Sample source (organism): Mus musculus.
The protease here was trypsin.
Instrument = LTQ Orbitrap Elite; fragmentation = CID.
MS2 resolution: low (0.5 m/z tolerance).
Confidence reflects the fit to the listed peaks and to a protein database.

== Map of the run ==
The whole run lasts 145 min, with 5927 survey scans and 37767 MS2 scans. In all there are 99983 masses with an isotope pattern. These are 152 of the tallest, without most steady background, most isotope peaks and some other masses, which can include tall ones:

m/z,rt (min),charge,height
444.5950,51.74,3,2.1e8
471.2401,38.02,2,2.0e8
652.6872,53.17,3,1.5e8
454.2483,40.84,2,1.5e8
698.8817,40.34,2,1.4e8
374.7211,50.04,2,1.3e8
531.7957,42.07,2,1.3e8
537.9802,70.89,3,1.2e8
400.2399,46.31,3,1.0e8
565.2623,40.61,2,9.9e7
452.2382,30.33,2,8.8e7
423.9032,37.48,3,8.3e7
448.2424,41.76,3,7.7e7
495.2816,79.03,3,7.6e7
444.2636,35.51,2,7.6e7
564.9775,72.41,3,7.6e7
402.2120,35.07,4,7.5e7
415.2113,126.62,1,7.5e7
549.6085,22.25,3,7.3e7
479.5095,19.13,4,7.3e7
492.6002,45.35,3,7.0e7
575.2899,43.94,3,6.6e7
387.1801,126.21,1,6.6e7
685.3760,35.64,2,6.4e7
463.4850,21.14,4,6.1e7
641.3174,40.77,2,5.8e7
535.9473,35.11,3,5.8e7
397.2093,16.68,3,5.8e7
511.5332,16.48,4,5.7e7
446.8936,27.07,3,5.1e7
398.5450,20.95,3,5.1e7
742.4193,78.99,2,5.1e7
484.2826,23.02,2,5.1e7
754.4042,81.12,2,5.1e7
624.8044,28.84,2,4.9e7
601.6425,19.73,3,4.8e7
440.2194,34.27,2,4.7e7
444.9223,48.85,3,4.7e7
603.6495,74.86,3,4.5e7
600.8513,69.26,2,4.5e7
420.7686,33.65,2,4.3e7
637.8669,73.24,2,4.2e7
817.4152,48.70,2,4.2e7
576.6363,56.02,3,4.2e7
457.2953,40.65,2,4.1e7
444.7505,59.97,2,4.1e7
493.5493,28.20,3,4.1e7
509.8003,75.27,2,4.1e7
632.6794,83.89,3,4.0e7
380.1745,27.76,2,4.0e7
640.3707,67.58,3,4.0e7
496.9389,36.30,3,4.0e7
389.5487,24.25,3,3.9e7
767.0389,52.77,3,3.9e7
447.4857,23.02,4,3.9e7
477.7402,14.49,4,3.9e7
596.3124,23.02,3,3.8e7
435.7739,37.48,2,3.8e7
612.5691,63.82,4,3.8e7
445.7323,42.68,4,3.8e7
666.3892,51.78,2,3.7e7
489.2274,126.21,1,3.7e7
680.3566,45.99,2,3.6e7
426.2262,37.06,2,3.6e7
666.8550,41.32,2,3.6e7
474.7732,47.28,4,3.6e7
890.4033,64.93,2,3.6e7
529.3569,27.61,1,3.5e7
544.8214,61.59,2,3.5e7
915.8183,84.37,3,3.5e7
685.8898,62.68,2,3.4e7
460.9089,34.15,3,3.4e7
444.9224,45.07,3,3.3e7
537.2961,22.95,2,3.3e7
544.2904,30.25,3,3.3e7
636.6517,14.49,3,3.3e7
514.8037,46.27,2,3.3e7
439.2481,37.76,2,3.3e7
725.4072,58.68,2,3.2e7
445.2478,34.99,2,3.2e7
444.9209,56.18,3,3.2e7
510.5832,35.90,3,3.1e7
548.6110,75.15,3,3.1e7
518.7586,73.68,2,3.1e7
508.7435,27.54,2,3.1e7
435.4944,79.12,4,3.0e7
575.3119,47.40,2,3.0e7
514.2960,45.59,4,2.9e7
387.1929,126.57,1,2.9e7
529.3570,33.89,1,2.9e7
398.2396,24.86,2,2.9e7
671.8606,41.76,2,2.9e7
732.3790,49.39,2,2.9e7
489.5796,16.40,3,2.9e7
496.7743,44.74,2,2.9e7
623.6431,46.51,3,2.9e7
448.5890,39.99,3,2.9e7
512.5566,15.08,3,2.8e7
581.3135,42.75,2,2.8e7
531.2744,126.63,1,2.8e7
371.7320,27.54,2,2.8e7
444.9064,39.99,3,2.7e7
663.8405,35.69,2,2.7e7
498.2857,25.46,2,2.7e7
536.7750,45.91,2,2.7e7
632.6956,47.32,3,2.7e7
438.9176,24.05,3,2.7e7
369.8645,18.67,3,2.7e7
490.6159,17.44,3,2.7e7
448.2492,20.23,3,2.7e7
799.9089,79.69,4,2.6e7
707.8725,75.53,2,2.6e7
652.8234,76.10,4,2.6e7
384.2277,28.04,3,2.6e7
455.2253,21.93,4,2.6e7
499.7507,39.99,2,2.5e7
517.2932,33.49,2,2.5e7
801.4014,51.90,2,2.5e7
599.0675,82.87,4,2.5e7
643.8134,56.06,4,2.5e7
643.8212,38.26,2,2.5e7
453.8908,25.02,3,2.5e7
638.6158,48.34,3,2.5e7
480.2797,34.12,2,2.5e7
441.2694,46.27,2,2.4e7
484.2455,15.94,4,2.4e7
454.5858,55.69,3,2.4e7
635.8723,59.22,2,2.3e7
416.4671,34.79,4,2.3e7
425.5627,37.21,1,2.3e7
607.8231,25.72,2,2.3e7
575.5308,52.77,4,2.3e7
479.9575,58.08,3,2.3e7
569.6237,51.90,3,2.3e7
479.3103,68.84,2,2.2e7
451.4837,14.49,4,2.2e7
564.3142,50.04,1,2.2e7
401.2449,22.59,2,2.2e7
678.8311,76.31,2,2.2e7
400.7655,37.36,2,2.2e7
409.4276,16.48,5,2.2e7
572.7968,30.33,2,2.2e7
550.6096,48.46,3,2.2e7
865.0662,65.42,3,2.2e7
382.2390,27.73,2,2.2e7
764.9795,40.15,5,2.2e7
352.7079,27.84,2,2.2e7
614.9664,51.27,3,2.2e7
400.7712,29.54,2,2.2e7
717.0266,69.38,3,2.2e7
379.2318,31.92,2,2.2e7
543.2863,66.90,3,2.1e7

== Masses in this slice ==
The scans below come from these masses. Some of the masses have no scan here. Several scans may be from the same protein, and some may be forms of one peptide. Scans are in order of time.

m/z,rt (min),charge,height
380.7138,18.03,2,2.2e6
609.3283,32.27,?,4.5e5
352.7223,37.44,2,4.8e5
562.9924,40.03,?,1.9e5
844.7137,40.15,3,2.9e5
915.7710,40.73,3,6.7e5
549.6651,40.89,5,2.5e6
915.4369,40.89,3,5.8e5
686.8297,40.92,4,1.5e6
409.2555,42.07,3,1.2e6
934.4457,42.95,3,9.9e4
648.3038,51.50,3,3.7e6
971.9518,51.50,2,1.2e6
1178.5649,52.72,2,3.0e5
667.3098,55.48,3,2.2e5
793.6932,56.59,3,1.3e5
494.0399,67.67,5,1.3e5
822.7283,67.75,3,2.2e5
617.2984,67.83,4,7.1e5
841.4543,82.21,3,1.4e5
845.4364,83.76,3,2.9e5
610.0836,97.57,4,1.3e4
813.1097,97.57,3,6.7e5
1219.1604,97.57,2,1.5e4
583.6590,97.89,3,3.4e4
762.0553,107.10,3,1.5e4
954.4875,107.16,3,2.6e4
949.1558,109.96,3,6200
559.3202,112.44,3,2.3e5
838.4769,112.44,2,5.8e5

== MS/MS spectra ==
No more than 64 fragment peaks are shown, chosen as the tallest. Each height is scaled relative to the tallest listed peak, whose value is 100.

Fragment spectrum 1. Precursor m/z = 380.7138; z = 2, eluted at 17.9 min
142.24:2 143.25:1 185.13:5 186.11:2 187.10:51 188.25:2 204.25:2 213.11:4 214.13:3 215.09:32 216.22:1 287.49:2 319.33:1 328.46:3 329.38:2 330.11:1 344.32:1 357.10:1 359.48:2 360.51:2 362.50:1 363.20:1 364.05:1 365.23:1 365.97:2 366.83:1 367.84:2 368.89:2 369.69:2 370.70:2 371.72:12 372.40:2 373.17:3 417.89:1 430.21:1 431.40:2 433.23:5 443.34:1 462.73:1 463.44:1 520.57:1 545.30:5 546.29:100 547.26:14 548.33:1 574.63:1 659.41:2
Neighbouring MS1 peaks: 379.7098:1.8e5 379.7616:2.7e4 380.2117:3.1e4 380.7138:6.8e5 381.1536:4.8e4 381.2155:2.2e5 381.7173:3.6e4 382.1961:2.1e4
Peak assignments: y4 433.23 | y5 546.29 | b2 215.09 | b3 328.46 | a2 187.10 | parent-H2O²⁺ 371.72 | y5+i 547.26
First choice: TILNN[Deamidated]GK (prob. 80%); TILN[Deamidated]NGK (prob. 15%)
The site of the modification is ambiguous.

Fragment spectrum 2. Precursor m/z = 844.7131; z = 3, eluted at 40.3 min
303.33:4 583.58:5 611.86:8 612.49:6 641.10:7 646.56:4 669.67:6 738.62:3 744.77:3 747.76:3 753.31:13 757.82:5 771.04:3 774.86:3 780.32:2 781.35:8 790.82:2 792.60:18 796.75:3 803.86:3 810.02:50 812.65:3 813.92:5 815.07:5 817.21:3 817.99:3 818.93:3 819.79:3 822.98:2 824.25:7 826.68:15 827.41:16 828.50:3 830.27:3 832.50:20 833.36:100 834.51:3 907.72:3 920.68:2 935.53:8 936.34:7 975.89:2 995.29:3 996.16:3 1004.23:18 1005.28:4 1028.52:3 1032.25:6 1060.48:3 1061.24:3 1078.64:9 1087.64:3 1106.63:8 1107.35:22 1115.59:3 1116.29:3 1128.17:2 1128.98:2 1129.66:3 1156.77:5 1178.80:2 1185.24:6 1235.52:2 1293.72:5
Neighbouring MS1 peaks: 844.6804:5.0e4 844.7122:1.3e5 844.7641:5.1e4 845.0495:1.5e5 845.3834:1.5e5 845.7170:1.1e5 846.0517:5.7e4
Peak assignments: y3 303.33 | y10 1028.52 | y11²⁺ 611.86 | y15²⁺ 813.92 | y17²⁺ 935.53 | y18²⁺ 1004.23 | y19²⁺ 1060.48 | b13²⁺ 781.35 | b19²⁺ 1115.59 | y16-H2O²⁺ 833.36 | b6-NH3 832.50 | b19-NH3²⁺ 1107.35 | b12²⁺ or y20³⁺ 753.31
First choice: QFHLHWGSSDDH[Carbamidomethyl]GSEHTVDGVK (prob. 25%); QFHLHWGSSDDHGSEH[Carbamidomethyl]TVDGVK (prob. 20%); QFHLHWGSSDDHGSEHTVD[Carbamidomethyl]GVK (prob. 10%); QFHLHWGSSD[Carbamidomethyl]DHGSEHTVDGVK (prob. 5%)
The site of the modification is ambiguous.

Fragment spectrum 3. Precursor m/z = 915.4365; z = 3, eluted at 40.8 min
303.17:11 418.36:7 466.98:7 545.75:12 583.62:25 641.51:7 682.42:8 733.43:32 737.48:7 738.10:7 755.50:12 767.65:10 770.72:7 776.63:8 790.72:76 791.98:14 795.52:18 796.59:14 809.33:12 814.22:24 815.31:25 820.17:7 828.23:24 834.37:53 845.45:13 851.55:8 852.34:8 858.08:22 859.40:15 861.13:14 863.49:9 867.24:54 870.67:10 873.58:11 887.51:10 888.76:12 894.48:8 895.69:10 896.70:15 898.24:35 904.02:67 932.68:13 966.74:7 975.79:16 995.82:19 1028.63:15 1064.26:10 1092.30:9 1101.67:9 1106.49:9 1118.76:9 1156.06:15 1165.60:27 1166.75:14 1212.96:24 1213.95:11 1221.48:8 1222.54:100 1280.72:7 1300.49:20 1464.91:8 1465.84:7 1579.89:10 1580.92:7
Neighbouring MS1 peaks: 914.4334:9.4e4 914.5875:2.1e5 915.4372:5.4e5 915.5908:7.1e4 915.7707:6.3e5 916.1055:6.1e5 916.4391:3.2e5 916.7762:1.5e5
Peak assignments: y3 303.17 | y4 418.36 | y7 755.50 | y10 1028.63 | y11 1165.60 | y11²⁺ 583.62 | y12 1280.72 | y16²⁺ 814.22 | y18²⁺ 975.79 | b5 682.42 | b6 795.52 | b7 932.68 | b7²⁺ 466.98 | b8 1118.76 | b12 1464.91 | b13 1579.89 | b13²⁺ 790.72 | b14²⁺ 859.40 | b15²⁺ 887.51 | b17²⁺ 995.82 | b18²⁺ 1064.26 | b21²⁺ 1221.48 | y7-H2O 737.48 | y18-H2O²⁺ 966.74 | b8-NH3 1101.67 | b20³⁺ or y15-H2O²⁺ 776.63 | y11+i 1166.75 | b12+i 1465.84 | b13+i 1580.92
First choice: LRQFHLHWGSSDDHGSEHTVDGVK (prob. 99%)

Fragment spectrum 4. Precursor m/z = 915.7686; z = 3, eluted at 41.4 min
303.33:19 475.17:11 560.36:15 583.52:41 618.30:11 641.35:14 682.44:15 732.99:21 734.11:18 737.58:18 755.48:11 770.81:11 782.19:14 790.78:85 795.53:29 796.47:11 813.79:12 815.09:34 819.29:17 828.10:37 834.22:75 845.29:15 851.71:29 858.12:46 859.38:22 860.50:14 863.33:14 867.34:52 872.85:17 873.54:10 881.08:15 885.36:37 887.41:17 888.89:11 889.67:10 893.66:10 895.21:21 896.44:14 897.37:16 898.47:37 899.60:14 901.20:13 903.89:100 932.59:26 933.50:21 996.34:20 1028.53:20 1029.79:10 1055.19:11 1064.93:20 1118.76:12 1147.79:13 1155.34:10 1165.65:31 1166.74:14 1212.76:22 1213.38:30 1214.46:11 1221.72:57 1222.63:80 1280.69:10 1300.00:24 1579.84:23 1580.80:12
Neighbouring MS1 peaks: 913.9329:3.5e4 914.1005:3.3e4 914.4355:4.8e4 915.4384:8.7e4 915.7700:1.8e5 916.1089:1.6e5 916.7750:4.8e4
Peak assignments: y3 303.33 | y6 618.30 | y7 755.48 | y10 1028.53 | y11 1165.65 | y11²⁺ 583.52 | y12 1280.69 | y16²⁺ 813.79 | b5 682.44 | b6 795.53 | b7 932.59 | b8 1118.76 | b13 1579.84 | b13²⁺ 790.78 | b14²⁺ 859.38 | b15²⁺ 887.41 | b21²⁺ 1221.72 | b21³⁺ 815.09 | b23²⁺ 1300.00 | b18-H2O²⁺ 1055.19 | b20-H2O²⁺ 1155.34 | b21-H2O²⁺ 1212.76 | b12²⁺ or y14-H2O²⁺ 732.99 | b6+i 796.47 | y11+i 1166.74 | b13+i 1580.80
First choice: LRQFHLHWGSSDDHGSEHTVDGVK selected as M+1 (prob. 70%); LRQ[Deamidated]FHLHWGSSDDHGSEHTVDGVK (prob. 15%)
A deamidated peptide is hard to tell from a heavier isotope of the unmodified one.

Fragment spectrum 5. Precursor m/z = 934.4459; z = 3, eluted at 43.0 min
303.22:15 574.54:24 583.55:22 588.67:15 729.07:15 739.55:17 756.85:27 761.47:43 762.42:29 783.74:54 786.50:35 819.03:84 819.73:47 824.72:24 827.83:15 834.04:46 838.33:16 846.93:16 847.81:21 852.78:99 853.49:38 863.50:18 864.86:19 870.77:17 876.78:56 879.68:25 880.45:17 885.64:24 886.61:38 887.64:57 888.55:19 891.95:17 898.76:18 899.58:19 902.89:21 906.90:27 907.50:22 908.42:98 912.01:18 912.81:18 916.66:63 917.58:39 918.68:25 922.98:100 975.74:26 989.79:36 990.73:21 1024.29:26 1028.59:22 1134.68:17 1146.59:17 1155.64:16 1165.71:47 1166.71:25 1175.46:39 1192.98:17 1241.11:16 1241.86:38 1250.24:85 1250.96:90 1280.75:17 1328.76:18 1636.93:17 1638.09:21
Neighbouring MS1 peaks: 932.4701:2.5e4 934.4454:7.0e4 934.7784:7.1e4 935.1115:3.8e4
Peak assignments: y3 303.22 | y10 1028.59 | y11 1165.71 | y11²⁺ 583.55 | y12 1280.75 | y18²⁺ 975.74 | b5 739.55 | b6 852.78 | b7 989.79 | b8²⁺ 588.67 | b12²⁺ 761.47 | b13 1636.93 | b13²⁺ 819.03 | b14²⁺ 887.64 | b17²⁺ 1024.29 | b18³⁺ 729.07 | b20²⁺ 1192.98 | b21²⁺ 1250.24 | b21³⁺ 834.04 | a6 824.72 | y17²⁺ or b15-H2O²⁺ 906.90 | b7+i 990.73 | y11+i 1166.71 | b13+i 1638.09
First choice: [Carbamidomethyl]-LRQFHLHWGSSDDHGSEHTVDGVK (prob. 30%); LRQFH[Carbamidomethyl]LHWGSSDDHGSEHTVDGVK (prob. 10%)
The site of the modification is ambiguous.

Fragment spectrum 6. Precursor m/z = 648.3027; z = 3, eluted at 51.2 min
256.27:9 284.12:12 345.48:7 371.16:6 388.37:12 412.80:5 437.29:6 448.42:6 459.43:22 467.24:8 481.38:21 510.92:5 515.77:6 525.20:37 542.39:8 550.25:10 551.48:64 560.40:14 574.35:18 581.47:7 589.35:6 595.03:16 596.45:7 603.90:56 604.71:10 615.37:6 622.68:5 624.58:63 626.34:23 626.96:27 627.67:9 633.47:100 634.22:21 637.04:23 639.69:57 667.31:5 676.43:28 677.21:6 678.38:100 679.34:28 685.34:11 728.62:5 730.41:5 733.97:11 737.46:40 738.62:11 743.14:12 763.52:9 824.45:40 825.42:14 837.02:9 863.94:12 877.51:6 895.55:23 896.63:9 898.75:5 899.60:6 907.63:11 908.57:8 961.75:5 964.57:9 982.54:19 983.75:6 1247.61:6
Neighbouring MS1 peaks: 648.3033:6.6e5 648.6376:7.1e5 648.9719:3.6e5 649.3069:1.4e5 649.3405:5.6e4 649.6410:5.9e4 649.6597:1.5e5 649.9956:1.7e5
Peak assignments: y5 459.43 | y6 574.35 | y7 737.46 | y8 824.45 | y8²⁺ 412.80 | y9 895.55 | y9²⁺ 448.42 | y10 982.54 | y12²⁺ 633.47 | b4 437.29 | b5 550.25 | b6 678.38 | b7²⁺ 388.37 | b8²⁺ 481.38 | b9²⁺ 525.20 | b10²⁺ 560.40 | b11²⁺ 603.90 | b12²⁺ 685.34 | b13²⁺ 743.14 | y9-H2O 877.51 | y10-H2O 964.57 | y12-H2O 1247.61 | y12-H2O²⁺ 624.58 | y16-H2O²⁺ 837.02 | b9-H2O²⁺ 515.77 | b10-H2O²⁺ 551.48 | b11-H2O²⁺ 595.03 | b12-H2O²⁺ 676.43 | b13-H2O²⁺ 733.97 | b6+i 679.34 | y7+i 738.62 | y8+i 825.42 | y9+i 896.63
First choice: HDPSLQPWSASYDPGSAK (prob. 99%)

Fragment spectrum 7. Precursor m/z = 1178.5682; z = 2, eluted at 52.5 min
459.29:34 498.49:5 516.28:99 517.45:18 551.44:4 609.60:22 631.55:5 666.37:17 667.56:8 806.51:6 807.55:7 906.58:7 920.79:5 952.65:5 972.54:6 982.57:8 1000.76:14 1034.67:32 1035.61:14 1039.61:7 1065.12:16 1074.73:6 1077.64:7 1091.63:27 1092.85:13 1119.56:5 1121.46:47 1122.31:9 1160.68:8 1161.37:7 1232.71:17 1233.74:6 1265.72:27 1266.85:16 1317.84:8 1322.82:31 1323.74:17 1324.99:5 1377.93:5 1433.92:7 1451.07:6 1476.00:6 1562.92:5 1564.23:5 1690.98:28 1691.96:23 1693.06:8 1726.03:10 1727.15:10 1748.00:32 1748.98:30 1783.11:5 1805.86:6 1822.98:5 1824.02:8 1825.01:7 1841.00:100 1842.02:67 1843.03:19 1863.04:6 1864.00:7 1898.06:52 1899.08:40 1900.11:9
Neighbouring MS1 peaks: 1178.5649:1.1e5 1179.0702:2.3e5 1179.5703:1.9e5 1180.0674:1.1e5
Peak assignments: y5 516.28 | y6 631.55 | y9 952.65 | y10 1039.61 | y12 1322.82 | y16 1748.00 | y17 1863.04 | y18²⁺ 1000.76 | y20²⁺ 1121.46 | b5 609.60 | b8 906.58 | b9 1034.67 | b11 1317.84 | b13 1476.00 | b14 1562.92 | b15 1726.03 | b16 1841.00 | y5-H2O 498.49 | y13-NH3 1433.92 | b16-H2O 1822.98 | b16-NH3 1824.02 | y5+i 517.45 | b9+i 1035.61 | y12+i 1323.74 | b15+i 1727.15 | y16+i 1748.98 | b16-NH3+i 1825.01 | b16+i 1842.02 | y17+i 1864.00
First choice: DIKHDPSLQPWSASYDPGSAK[Carbamidomethyl] (prob. 50%)

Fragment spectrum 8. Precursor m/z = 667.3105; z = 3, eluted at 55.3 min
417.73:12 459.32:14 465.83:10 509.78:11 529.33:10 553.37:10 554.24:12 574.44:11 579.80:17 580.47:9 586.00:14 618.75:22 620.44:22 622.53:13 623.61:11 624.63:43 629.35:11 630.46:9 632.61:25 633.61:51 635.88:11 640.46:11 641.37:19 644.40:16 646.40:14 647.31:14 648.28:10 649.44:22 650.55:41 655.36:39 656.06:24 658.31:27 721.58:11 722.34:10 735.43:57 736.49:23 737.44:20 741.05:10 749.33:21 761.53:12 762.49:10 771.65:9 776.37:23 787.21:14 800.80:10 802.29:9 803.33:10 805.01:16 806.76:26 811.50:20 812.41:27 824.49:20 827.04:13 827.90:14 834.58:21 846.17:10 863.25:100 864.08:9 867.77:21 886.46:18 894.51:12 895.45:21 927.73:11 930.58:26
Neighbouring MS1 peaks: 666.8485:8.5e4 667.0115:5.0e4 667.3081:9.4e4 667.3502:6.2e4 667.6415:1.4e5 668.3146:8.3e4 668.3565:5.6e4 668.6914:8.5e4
Compared with scan 6, the neutral mass is about 57.02 Da heavier. The peaks in common include scan 6's y5, y6, y8, y9 and y12²⁺. Moved by the same mass, divided by the ion's charge: that scan's b6 to 735.43, b9²⁺ to 553.37, b11²⁺ to 632.61, b13²⁺ to 771.65.
Peak assignments: y5 459.32 | y6 574.44 | y8 824.49 | y9 895.45 | y12²⁺ 633.61 | y16²⁺ 846.17 | b6 735.43 | b9²⁺ 553.37 | b11²⁺ 632.61 | b13²⁺ 771.65 | b17²⁺ 927.73 | b6+i 736.49
First choice: [Carbamidomethyl]-HDPSLQPWSASYDPGSAK (prob. 55%); H[Carbamidomethyl]DPSLQPWSASYDPGSAK (prob. 15%); HD[Carbamidomethyl]PSLQPWSASYDPGSAK (prob. 5%)
The site of the modification is ambiguous.

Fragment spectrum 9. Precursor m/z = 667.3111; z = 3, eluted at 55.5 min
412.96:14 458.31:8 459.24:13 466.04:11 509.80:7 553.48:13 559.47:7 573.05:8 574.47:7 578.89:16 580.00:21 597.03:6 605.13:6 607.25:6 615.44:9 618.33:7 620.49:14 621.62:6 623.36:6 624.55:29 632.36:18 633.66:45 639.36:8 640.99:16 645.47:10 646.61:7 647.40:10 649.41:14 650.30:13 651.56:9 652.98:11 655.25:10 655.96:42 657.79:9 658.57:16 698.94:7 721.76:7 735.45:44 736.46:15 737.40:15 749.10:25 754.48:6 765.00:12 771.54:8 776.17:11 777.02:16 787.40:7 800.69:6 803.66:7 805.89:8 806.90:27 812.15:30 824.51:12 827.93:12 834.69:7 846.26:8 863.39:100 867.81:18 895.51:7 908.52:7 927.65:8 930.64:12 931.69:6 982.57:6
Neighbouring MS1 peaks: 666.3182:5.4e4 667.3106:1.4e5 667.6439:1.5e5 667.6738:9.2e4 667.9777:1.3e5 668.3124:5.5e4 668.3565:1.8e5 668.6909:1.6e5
Compared with scan 6, the neutral mass is about 57.03 Da heavier. Recurring here: scan 6's y5, y6, y7, y8, y8²⁺, y9, y10 and y12²⁺. Moved by the same mass, divided by the ion's charge: scan 6's b5 to 607.25, b6 to 735.45, b8²⁺ to 509.80, b9²⁺ to 553.48, b11²⁺ to 632.36.
Peak assignments: y5 459.24 | y6 574.47 | y7 737.40 | y8 824.51 | y8²⁺ 412.96 | y9 895.51 | y10 982.57 | y12²⁺ 633.66 | y16²⁺ 846.26 | b5 607.25 | b6 735.45 | b8²⁺ 509.80 | b9²⁺ 553.48 | b11²⁺ 632.36 | b13²⁺ 771.54 | b17²⁺ 927.65 | b10-H2O²⁺ 580.00 | b6+i 736.46
First choice: [Carbamidomethyl]-HDPSLQPWSASYDPGSAK (prob. 50%); H[Carbamidomethyl]DPSLQPWSASYDPGSAK (prob. 15%); HD[Carbamidomethyl]PSLQPWSASYDPGSAK (prob. 10%)
The site of the modification is ambiguous.

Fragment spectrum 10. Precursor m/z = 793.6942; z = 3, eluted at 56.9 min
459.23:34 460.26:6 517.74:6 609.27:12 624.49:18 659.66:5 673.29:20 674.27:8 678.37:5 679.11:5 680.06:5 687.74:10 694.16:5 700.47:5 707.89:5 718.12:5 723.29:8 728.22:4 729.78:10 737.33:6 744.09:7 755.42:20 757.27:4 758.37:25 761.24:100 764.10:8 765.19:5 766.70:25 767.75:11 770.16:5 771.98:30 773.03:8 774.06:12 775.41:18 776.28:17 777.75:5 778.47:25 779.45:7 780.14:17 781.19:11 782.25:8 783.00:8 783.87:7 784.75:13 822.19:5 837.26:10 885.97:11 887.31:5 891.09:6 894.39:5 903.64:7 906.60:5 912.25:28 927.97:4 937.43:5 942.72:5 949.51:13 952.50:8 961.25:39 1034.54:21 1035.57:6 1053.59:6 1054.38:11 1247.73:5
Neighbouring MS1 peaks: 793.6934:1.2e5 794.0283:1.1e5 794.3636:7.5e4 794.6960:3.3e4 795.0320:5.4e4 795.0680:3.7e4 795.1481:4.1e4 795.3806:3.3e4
Compared with scan 6, this peptide measures about 436.17 Da heavier. The peaks in common include that scan's y5. Shifted by that mass, divided by the ion's charge: scan 6's b10²⁺ to 778.47 (b13²⁺ here), b13²⁺ to 961.25 (b16²⁺ here).
Peak assignments: y5 459.23 | y12²⁺ 673.29 | y16²⁺ 885.97 | y20³⁺ 755.42 | b5 609.27 | b8 906.60 | b9 1034.54 | b13²⁺ 778.47 | b16²⁺ 961.25 | b7-H2O 775.41 | b12-H3PO4²⁺ 694.16 | b13-H3PO4²⁺ 729.78 | b16-H3PO4²⁺ 912.25 | y12-H3PO4²⁺ or y11²⁺ 624.49 | y15²⁺ or y16-H3PO4²⁺ 837.26 | parent-H3PO4³⁺ 761.24 | y5+i 460.26 | b9+i 1035.57
First choice: DIKHDPSLQPWS[Phospho]ASYDPGSAK (prob. 70%); DIKHDPSLQPWSAS[Phospho]YDPGSAK (prob. 25%)
The site of the modification is ambiguous.

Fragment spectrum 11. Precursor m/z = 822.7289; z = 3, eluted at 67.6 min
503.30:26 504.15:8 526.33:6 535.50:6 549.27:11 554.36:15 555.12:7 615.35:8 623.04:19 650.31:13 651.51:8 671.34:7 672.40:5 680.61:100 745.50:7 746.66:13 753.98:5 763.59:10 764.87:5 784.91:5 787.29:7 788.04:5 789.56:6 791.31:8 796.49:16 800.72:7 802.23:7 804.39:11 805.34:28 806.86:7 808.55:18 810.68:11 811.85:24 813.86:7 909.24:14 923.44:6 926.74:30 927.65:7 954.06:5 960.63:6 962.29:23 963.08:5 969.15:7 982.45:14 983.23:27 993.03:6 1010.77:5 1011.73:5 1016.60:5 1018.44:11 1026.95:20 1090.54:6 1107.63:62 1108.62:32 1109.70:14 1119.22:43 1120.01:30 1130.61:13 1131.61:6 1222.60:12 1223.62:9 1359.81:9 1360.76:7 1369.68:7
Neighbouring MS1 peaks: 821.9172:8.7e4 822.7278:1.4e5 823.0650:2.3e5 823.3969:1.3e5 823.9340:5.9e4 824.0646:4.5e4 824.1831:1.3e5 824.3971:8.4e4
Peak assignments: y4 503.30 | y5 650.31 | y7 923.44 | y9 1107.63 | y9²⁺ 554.36 | y10 1222.60 | y11 1369.68 | y12²⁺ 753.98 | y13²⁺ 804.39 | y15²⁺ 926.74 | y16²⁺ 962.29 | y17²⁺ 1026.95 | y19²⁺ 1119.22 | y19³⁺ 746.66 | b6 615.35 | b9 960.63 | b10²⁺ 549.27 | b11²⁺ 623.04 | b12 1359.81 | b12²⁺ 680.61 | b16²⁺ 909.24 | b17²⁺ 982.45 | b5-H2O 526.33 | y6 or b14-H2O²⁺ 763.59 | y4+i 504.15 | y9+i 1108.62 | y10+i 1223.62 | b12+i 1360.76
First choice: TKGKEAPFTHFDPSC[Carbamidomethyl]LFPAC[Carbamidomethyl]R (prob. 99%)

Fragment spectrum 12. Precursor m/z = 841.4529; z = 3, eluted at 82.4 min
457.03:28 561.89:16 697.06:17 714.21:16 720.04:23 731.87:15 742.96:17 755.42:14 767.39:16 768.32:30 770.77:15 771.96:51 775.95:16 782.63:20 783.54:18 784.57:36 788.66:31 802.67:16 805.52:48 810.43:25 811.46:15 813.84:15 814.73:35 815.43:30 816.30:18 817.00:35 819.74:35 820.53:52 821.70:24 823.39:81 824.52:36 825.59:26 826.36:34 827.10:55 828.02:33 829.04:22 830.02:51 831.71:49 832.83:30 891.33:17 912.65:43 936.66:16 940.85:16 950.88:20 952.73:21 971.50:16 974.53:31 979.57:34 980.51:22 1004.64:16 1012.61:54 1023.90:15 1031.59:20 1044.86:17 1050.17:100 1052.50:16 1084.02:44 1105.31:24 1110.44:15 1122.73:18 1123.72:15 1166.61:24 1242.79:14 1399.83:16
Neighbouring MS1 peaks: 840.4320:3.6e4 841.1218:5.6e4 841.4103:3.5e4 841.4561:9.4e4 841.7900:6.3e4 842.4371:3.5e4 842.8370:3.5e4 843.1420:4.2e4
Peak assignments: y6 714.21 | y7 815.43 | y8 912.65 | y8²⁺ 457.03 | y10 1122.73 | y10²⁺ 561.89 | y13²⁺ 771.96 | y18²⁺ 1105.31 | b6 767.39 | b8 979.57 | b11 1399.83 | b13²⁺ 805.52 | b19²⁺ 1110.44 | y7+i 816.30 | b8+i 980.51 | y10+i 1123.72
First choice: LAQQYYLVYQEPIPTAQLVQR selected as M+1 (prob. 65%)

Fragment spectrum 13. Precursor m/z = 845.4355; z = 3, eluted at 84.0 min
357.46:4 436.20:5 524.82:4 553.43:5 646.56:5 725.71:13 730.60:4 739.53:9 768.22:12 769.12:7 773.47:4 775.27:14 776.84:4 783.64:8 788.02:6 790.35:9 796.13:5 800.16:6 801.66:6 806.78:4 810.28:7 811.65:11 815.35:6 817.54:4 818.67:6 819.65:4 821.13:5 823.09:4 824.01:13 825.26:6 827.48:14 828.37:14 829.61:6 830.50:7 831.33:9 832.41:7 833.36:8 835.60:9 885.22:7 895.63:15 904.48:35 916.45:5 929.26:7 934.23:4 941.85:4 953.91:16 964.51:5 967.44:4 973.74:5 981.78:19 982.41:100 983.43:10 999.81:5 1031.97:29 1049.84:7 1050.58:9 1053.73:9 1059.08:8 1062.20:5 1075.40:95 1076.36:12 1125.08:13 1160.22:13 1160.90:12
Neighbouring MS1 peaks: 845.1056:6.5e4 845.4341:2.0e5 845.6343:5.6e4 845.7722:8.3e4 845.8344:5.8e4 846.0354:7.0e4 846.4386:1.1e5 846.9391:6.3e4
Peak assignments: y16²⁺ 904.48 | y17²⁺ 953.91 | y18²⁺ 982.41 | y19²⁺ 1031.97 | y20²⁺ 1075.40 | y21²⁺ 1125.08 | y22²⁺ 1160.90 | b16²⁺ 800.16 | b6-H2O 553.43 | a9 827.48 | y13²⁺ or y22-H2O³⁺ 768.22 | y16-H2O²⁺ or b10-NH3 895.63
First choice: LTAVSVGVQGSGWGWLGFN[Deamidated]KEQGR (prob. 50%); LTAVSVGVQGSGWGWLGFNKEQ[Deamidated]GR (prob. 25%); LTAVSVGVQ[Deamidated]GSGWGWLGFNKEQGR (prob. 15%)
The site of the modification is ambiguous.

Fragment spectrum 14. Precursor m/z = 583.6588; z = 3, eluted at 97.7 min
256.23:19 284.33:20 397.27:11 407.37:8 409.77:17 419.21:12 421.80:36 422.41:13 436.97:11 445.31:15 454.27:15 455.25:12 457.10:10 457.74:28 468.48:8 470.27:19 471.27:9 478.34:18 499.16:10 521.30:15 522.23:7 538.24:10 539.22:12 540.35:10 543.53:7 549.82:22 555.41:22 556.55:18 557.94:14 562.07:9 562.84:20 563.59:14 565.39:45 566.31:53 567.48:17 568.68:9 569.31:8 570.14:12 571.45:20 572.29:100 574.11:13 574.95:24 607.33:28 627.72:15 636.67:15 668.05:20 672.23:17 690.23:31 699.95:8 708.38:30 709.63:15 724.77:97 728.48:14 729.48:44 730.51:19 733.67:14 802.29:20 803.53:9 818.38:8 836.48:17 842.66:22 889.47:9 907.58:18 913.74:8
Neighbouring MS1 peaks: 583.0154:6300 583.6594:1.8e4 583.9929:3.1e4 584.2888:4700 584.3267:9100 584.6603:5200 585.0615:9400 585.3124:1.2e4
Peak assignments: y3 407.37 | y4 478.34 | y5 607.33 | y6 708.38 | y7 836.48 | y8 907.58 | y8²⁺ 454.27 | y13²⁺ 733.67 | b2 284.33 | b3 397.27 | b4 468.48 | b6 729.48 | b7 842.66 | b7²⁺ 421.80 | b9²⁺ 521.30 | b10²⁺ 572.29 | b11²⁺ 636.67 | b12²⁺ 672.23 | b13²⁺ 728.48 | b14²⁺ 802.29 | y7-H2O 818.38 | b5-NH3 565.39 | a2 256.23 | b6+i 730.51
First choice: [Carbamidomethyl]-ILLANFLAQTEALM[Oxidation]K (prob. 65%)

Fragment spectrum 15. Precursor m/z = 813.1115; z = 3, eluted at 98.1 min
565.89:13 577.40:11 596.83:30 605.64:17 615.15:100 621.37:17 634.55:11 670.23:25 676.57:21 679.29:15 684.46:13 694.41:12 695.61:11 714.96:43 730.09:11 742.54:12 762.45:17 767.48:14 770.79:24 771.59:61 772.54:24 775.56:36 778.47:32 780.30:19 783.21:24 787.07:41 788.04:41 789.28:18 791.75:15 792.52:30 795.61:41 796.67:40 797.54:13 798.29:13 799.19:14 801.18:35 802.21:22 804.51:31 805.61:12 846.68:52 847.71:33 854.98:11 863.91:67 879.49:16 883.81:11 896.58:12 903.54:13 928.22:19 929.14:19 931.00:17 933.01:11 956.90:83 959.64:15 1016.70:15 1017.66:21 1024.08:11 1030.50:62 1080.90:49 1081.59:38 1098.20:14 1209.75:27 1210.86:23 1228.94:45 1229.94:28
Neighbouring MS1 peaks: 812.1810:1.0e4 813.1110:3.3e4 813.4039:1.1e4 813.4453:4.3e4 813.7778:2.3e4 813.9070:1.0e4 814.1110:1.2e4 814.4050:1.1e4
Peak assignments: y5 577.40 | y6 676.57 | y7 775.56 | y8 846.68 | y10 1016.70 | y12 1228.94 | y12²⁺ 615.15 | y13²⁺ 679.29 | y14²⁺ 771.59 | y16²⁺ 863.91 | y17²⁺ 928.22 | y18²⁺ 956.90 | y19²⁺ 1030.50 | y20²⁺ 1080.90 | b8 896.58 | b9 1081.59 | b10 1209.75 | b10²⁺ 605.64 | b17²⁺ 931.00 | b6-H2O 694.41 | b8-NH3 879.49 | y9 or b18²⁺ 959.64 | y8+i 847.71 | b10+i 1210.86 | y12+i 1229.94
First choice: YNTFGEALK[Carbamidomethyl]QPDGIAVVGIFLK (prob. 90%)

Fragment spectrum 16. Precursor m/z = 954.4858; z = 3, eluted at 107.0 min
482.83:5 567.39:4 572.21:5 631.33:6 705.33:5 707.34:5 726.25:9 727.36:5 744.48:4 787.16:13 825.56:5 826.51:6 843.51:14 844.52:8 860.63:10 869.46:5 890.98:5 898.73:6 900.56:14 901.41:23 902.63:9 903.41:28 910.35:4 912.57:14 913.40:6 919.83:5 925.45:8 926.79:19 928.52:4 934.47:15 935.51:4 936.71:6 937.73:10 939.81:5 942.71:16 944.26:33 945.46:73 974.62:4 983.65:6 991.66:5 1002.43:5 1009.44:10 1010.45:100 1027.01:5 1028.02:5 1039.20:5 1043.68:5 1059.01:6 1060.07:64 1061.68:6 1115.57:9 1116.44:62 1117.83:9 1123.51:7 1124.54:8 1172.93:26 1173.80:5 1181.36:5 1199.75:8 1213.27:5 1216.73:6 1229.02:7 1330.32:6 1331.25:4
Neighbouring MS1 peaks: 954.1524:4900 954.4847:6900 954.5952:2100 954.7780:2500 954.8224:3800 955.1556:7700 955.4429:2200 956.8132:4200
Peak assignments: y13²⁺ 705.33 | y14²⁺ 787.16 | y16²⁺ 900.56 | y17²⁺ 944.26 | y18²⁺ 1009.44 | y19²⁺ 1059.01 | y20²⁺ 1115.57 | b6 631.33 | b7 744.48 | b9 974.62 | b10 1061.68 | b8-H2O 825.56 | b13²⁺ or b7-H2O 726.25 | b8 or y15²⁺ 843.51
First choice: TTSDLLLVMSNLYSLNAGSLTM[Oxidation]SEKR selected as M+1 (prob. 85%)

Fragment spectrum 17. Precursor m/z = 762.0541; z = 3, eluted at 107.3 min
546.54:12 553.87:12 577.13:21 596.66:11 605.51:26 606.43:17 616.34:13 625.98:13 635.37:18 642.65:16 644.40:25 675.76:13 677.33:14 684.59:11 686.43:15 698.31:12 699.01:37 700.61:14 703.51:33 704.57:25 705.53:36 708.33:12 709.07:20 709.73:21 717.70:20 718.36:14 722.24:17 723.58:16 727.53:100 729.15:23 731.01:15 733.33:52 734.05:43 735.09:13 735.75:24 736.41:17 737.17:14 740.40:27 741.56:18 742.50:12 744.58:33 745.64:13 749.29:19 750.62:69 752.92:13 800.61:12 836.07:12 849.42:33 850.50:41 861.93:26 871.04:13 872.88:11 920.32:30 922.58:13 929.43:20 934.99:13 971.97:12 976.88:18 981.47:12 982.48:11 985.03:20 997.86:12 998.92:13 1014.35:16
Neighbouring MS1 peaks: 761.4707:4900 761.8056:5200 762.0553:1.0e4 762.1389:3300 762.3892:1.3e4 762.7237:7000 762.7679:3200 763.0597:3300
Peak assignments: y6 616.34 | y7 703.51 | y8 850.50 | y20³⁺ 705.53 | b12²⁺ 644.40
First choice: [Carbamidomethyl]-IKVGDPAEDFGTFFSAVIDAK (prob. 15%); IK[Carbamidomethyl]VGDPAEDFGTFFSAVIDAK (prob. 10%); IKVGDPAE[Carbamidomethyl]DFGTFFSAVIDAK (prob. 5%)
The site of the modification is ambiguous.

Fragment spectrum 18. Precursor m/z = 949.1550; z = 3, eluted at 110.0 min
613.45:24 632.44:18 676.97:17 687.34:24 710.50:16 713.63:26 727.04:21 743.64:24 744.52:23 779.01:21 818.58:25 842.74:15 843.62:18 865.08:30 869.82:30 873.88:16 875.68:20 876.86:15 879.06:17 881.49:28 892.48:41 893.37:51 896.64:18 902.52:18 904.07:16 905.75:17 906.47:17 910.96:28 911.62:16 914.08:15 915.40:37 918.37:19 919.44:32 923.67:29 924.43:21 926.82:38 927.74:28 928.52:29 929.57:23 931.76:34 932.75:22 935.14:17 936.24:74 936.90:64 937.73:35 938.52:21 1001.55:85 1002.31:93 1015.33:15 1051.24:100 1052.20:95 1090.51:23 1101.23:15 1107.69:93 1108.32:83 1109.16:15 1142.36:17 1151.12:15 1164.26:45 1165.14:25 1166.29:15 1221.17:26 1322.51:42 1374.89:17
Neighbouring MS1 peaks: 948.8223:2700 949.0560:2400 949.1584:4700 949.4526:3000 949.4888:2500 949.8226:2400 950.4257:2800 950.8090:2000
Peak assignments: y14²⁺ 779.01 | y16²⁺ 892.48 | y17²⁺ 936.24 | y18²⁺ 1001.55 | y19²⁺ 1051.24 | y20²⁺ 1107.69 | y21²⁺ 1164.26 | y25³⁺ 915.40 | b8 843.62 | b17²⁺ 919.44
First choice: TTSDLLLVMSNLYSLNAGSLTMSEKR selected as M+1 (prob. 85%)

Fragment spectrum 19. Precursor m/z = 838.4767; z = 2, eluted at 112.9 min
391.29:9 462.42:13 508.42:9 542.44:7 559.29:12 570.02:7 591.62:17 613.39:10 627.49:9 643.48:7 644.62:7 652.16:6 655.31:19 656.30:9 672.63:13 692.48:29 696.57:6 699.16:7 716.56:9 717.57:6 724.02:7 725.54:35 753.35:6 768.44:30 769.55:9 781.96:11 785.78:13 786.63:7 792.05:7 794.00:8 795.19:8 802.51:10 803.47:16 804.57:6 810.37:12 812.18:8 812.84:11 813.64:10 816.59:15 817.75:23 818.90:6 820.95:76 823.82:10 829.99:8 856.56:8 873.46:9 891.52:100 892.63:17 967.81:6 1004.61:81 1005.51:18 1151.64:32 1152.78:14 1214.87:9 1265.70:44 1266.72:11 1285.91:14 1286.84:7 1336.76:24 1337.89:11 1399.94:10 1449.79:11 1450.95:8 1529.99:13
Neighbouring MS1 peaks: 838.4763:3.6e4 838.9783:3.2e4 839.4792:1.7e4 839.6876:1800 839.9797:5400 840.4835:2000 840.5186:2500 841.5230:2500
Peak assignments: y3 391.29 | y4 462.42 | y5 591.62 | y6 692.48 | y8 891.52 | y9 1004.61 | y10 1151.64 | y11 1265.70 | y12 1336.76 | y13 1449.79 | y13²⁺ 725.54 | y14²⁺ 781.96 | b6 672.63 | b7 785.78 | b8 856.56 | b11 1214.87 | b12 1285.91 | b14 1529.99 | y7-H2O 802.51 | y7-NH3 803.47 | b5-NH3 508.42 | b6-NH3 655.31 | b9-NH3 967.81 | b6-NH3+i 656.30 | b7+i 786.63 | y7-NH3+i 804.57 | y8+i 892.63 | y9+i 1005.51 | y10+i 1152.78 | y11+i 1266.72 | b12+i 1286.84 | y12+i 1337.89 | y13+i 1450.95
First choice: ILLANFLAQTEALMK (prob. 99%)

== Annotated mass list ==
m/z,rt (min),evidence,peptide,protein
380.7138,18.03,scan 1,TILNN[Deamidated]GK (site uncertain),Ca3
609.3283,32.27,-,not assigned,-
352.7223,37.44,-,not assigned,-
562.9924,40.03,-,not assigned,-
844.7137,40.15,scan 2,QFHLHWGSSDDH[Carbamidomethyl]GSEHTVDGVK (only a guess),"Ca3, if the peptide is right"
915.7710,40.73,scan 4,LRQFHLHWGSSDDHGSEHTVDGVK selected as M+1 (uncertain),Ca3
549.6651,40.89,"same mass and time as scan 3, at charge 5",LRQFHLHWGSSDDHGSEHTVDGVK,Ca3
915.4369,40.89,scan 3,LRQFHLHWGSSDDHGSEHTVDGVK,Ca3
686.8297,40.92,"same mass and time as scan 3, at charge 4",LRQFHLHWGSSDDHGSEHTVDGVK,Ca3
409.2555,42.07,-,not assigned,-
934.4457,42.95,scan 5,[Carbamidomethyl]-LRQFHLHWGSSDDHGSEHTVDGVK (only a guess),"Ca3, if the peptide is right"
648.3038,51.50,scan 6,HDPSLQPWSASYDPGSAK,Ca3
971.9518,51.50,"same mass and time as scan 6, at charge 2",HDPSLQPWSASYDPGSAK,Ca3
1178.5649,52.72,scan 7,DIKHDPSLQPWSASYDPGSAK[Carbamidomethyl] (uncertain),"Ca3, if the peptide is right"
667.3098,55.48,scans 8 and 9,[Carbamidomethyl]-HDPSLQPWSASYDPGSAK (uncertain),"Ca3, if the peptide is right"
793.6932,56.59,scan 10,DIKHDPSLQPWS[Phospho]ASYDPGSAK (site uncertain),Ca3
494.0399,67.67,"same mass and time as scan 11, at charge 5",TKGKEAPFTHFDPSC[Carbamidomethyl]LFPAC[Carbamidomethyl]R,Ca3
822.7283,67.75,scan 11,TKGKEAPFTHFDPSC[Carbamidomethyl]LFPAC[Carbamidomethyl]R,Ca3
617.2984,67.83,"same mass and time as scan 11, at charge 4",TKGKEAPFTHFDPSC[Carbamidomethyl]LFPAC[Carbamidomethyl]R,Ca3
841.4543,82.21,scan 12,LAQQYYLVYQEPIPTAQLVQR selected as M+1 (uncertain),"Psma2, if the peptide is right"
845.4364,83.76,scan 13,LTAVSVGVQGSGWGWLGFN[Deamidated]KEQGR (site uncertain),Sod2
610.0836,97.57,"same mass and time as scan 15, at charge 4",YNTFGEALK[Carbamidomethyl]QPDGIAVVGIFLK,Ca3
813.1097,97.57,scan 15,YNTFGEALK[Carbamidomethyl]QPDGIAVVGIFLK,Ca3
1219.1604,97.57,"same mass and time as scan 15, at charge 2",YNTFGEALK[Carbamidomethyl]QPDGIAVVGIFLK,Ca3
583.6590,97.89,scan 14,[Carbamidomethyl]-ILLANFLAQTEALM[Oxidation]K (uncertain),"Gpi, if the peptide is right"
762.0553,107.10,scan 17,[Carbamidomethyl]-IKVGDPAEDFGTFFSAVIDAK (only a guess),"Aldh4a1, if the peptide is right"
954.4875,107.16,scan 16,TTSDLLLVMSNLYSLNAGSLTM[Oxidation]SEKR selected as M+1,Ugp2
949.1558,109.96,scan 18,TTSDLLLVMSNLYSLNAGSLTMSEKR selected as M+1,Ugp2
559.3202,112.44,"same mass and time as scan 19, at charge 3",ILLANFLAQTEALMK,Gpi
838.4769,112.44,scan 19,ILLANFLAQTEALMK,Gpi

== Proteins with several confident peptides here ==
- Scans 1, 3, 4, 6, 10, 11 and 15: 6 peptides of Carbonic anhydrase 3 (Ca3, P16015). These scans cover residues 37-64, 90-113, 127-148 and 168-188 of its 260 residues. Scans 2, 5, 7, 8 and 9 may belong here too.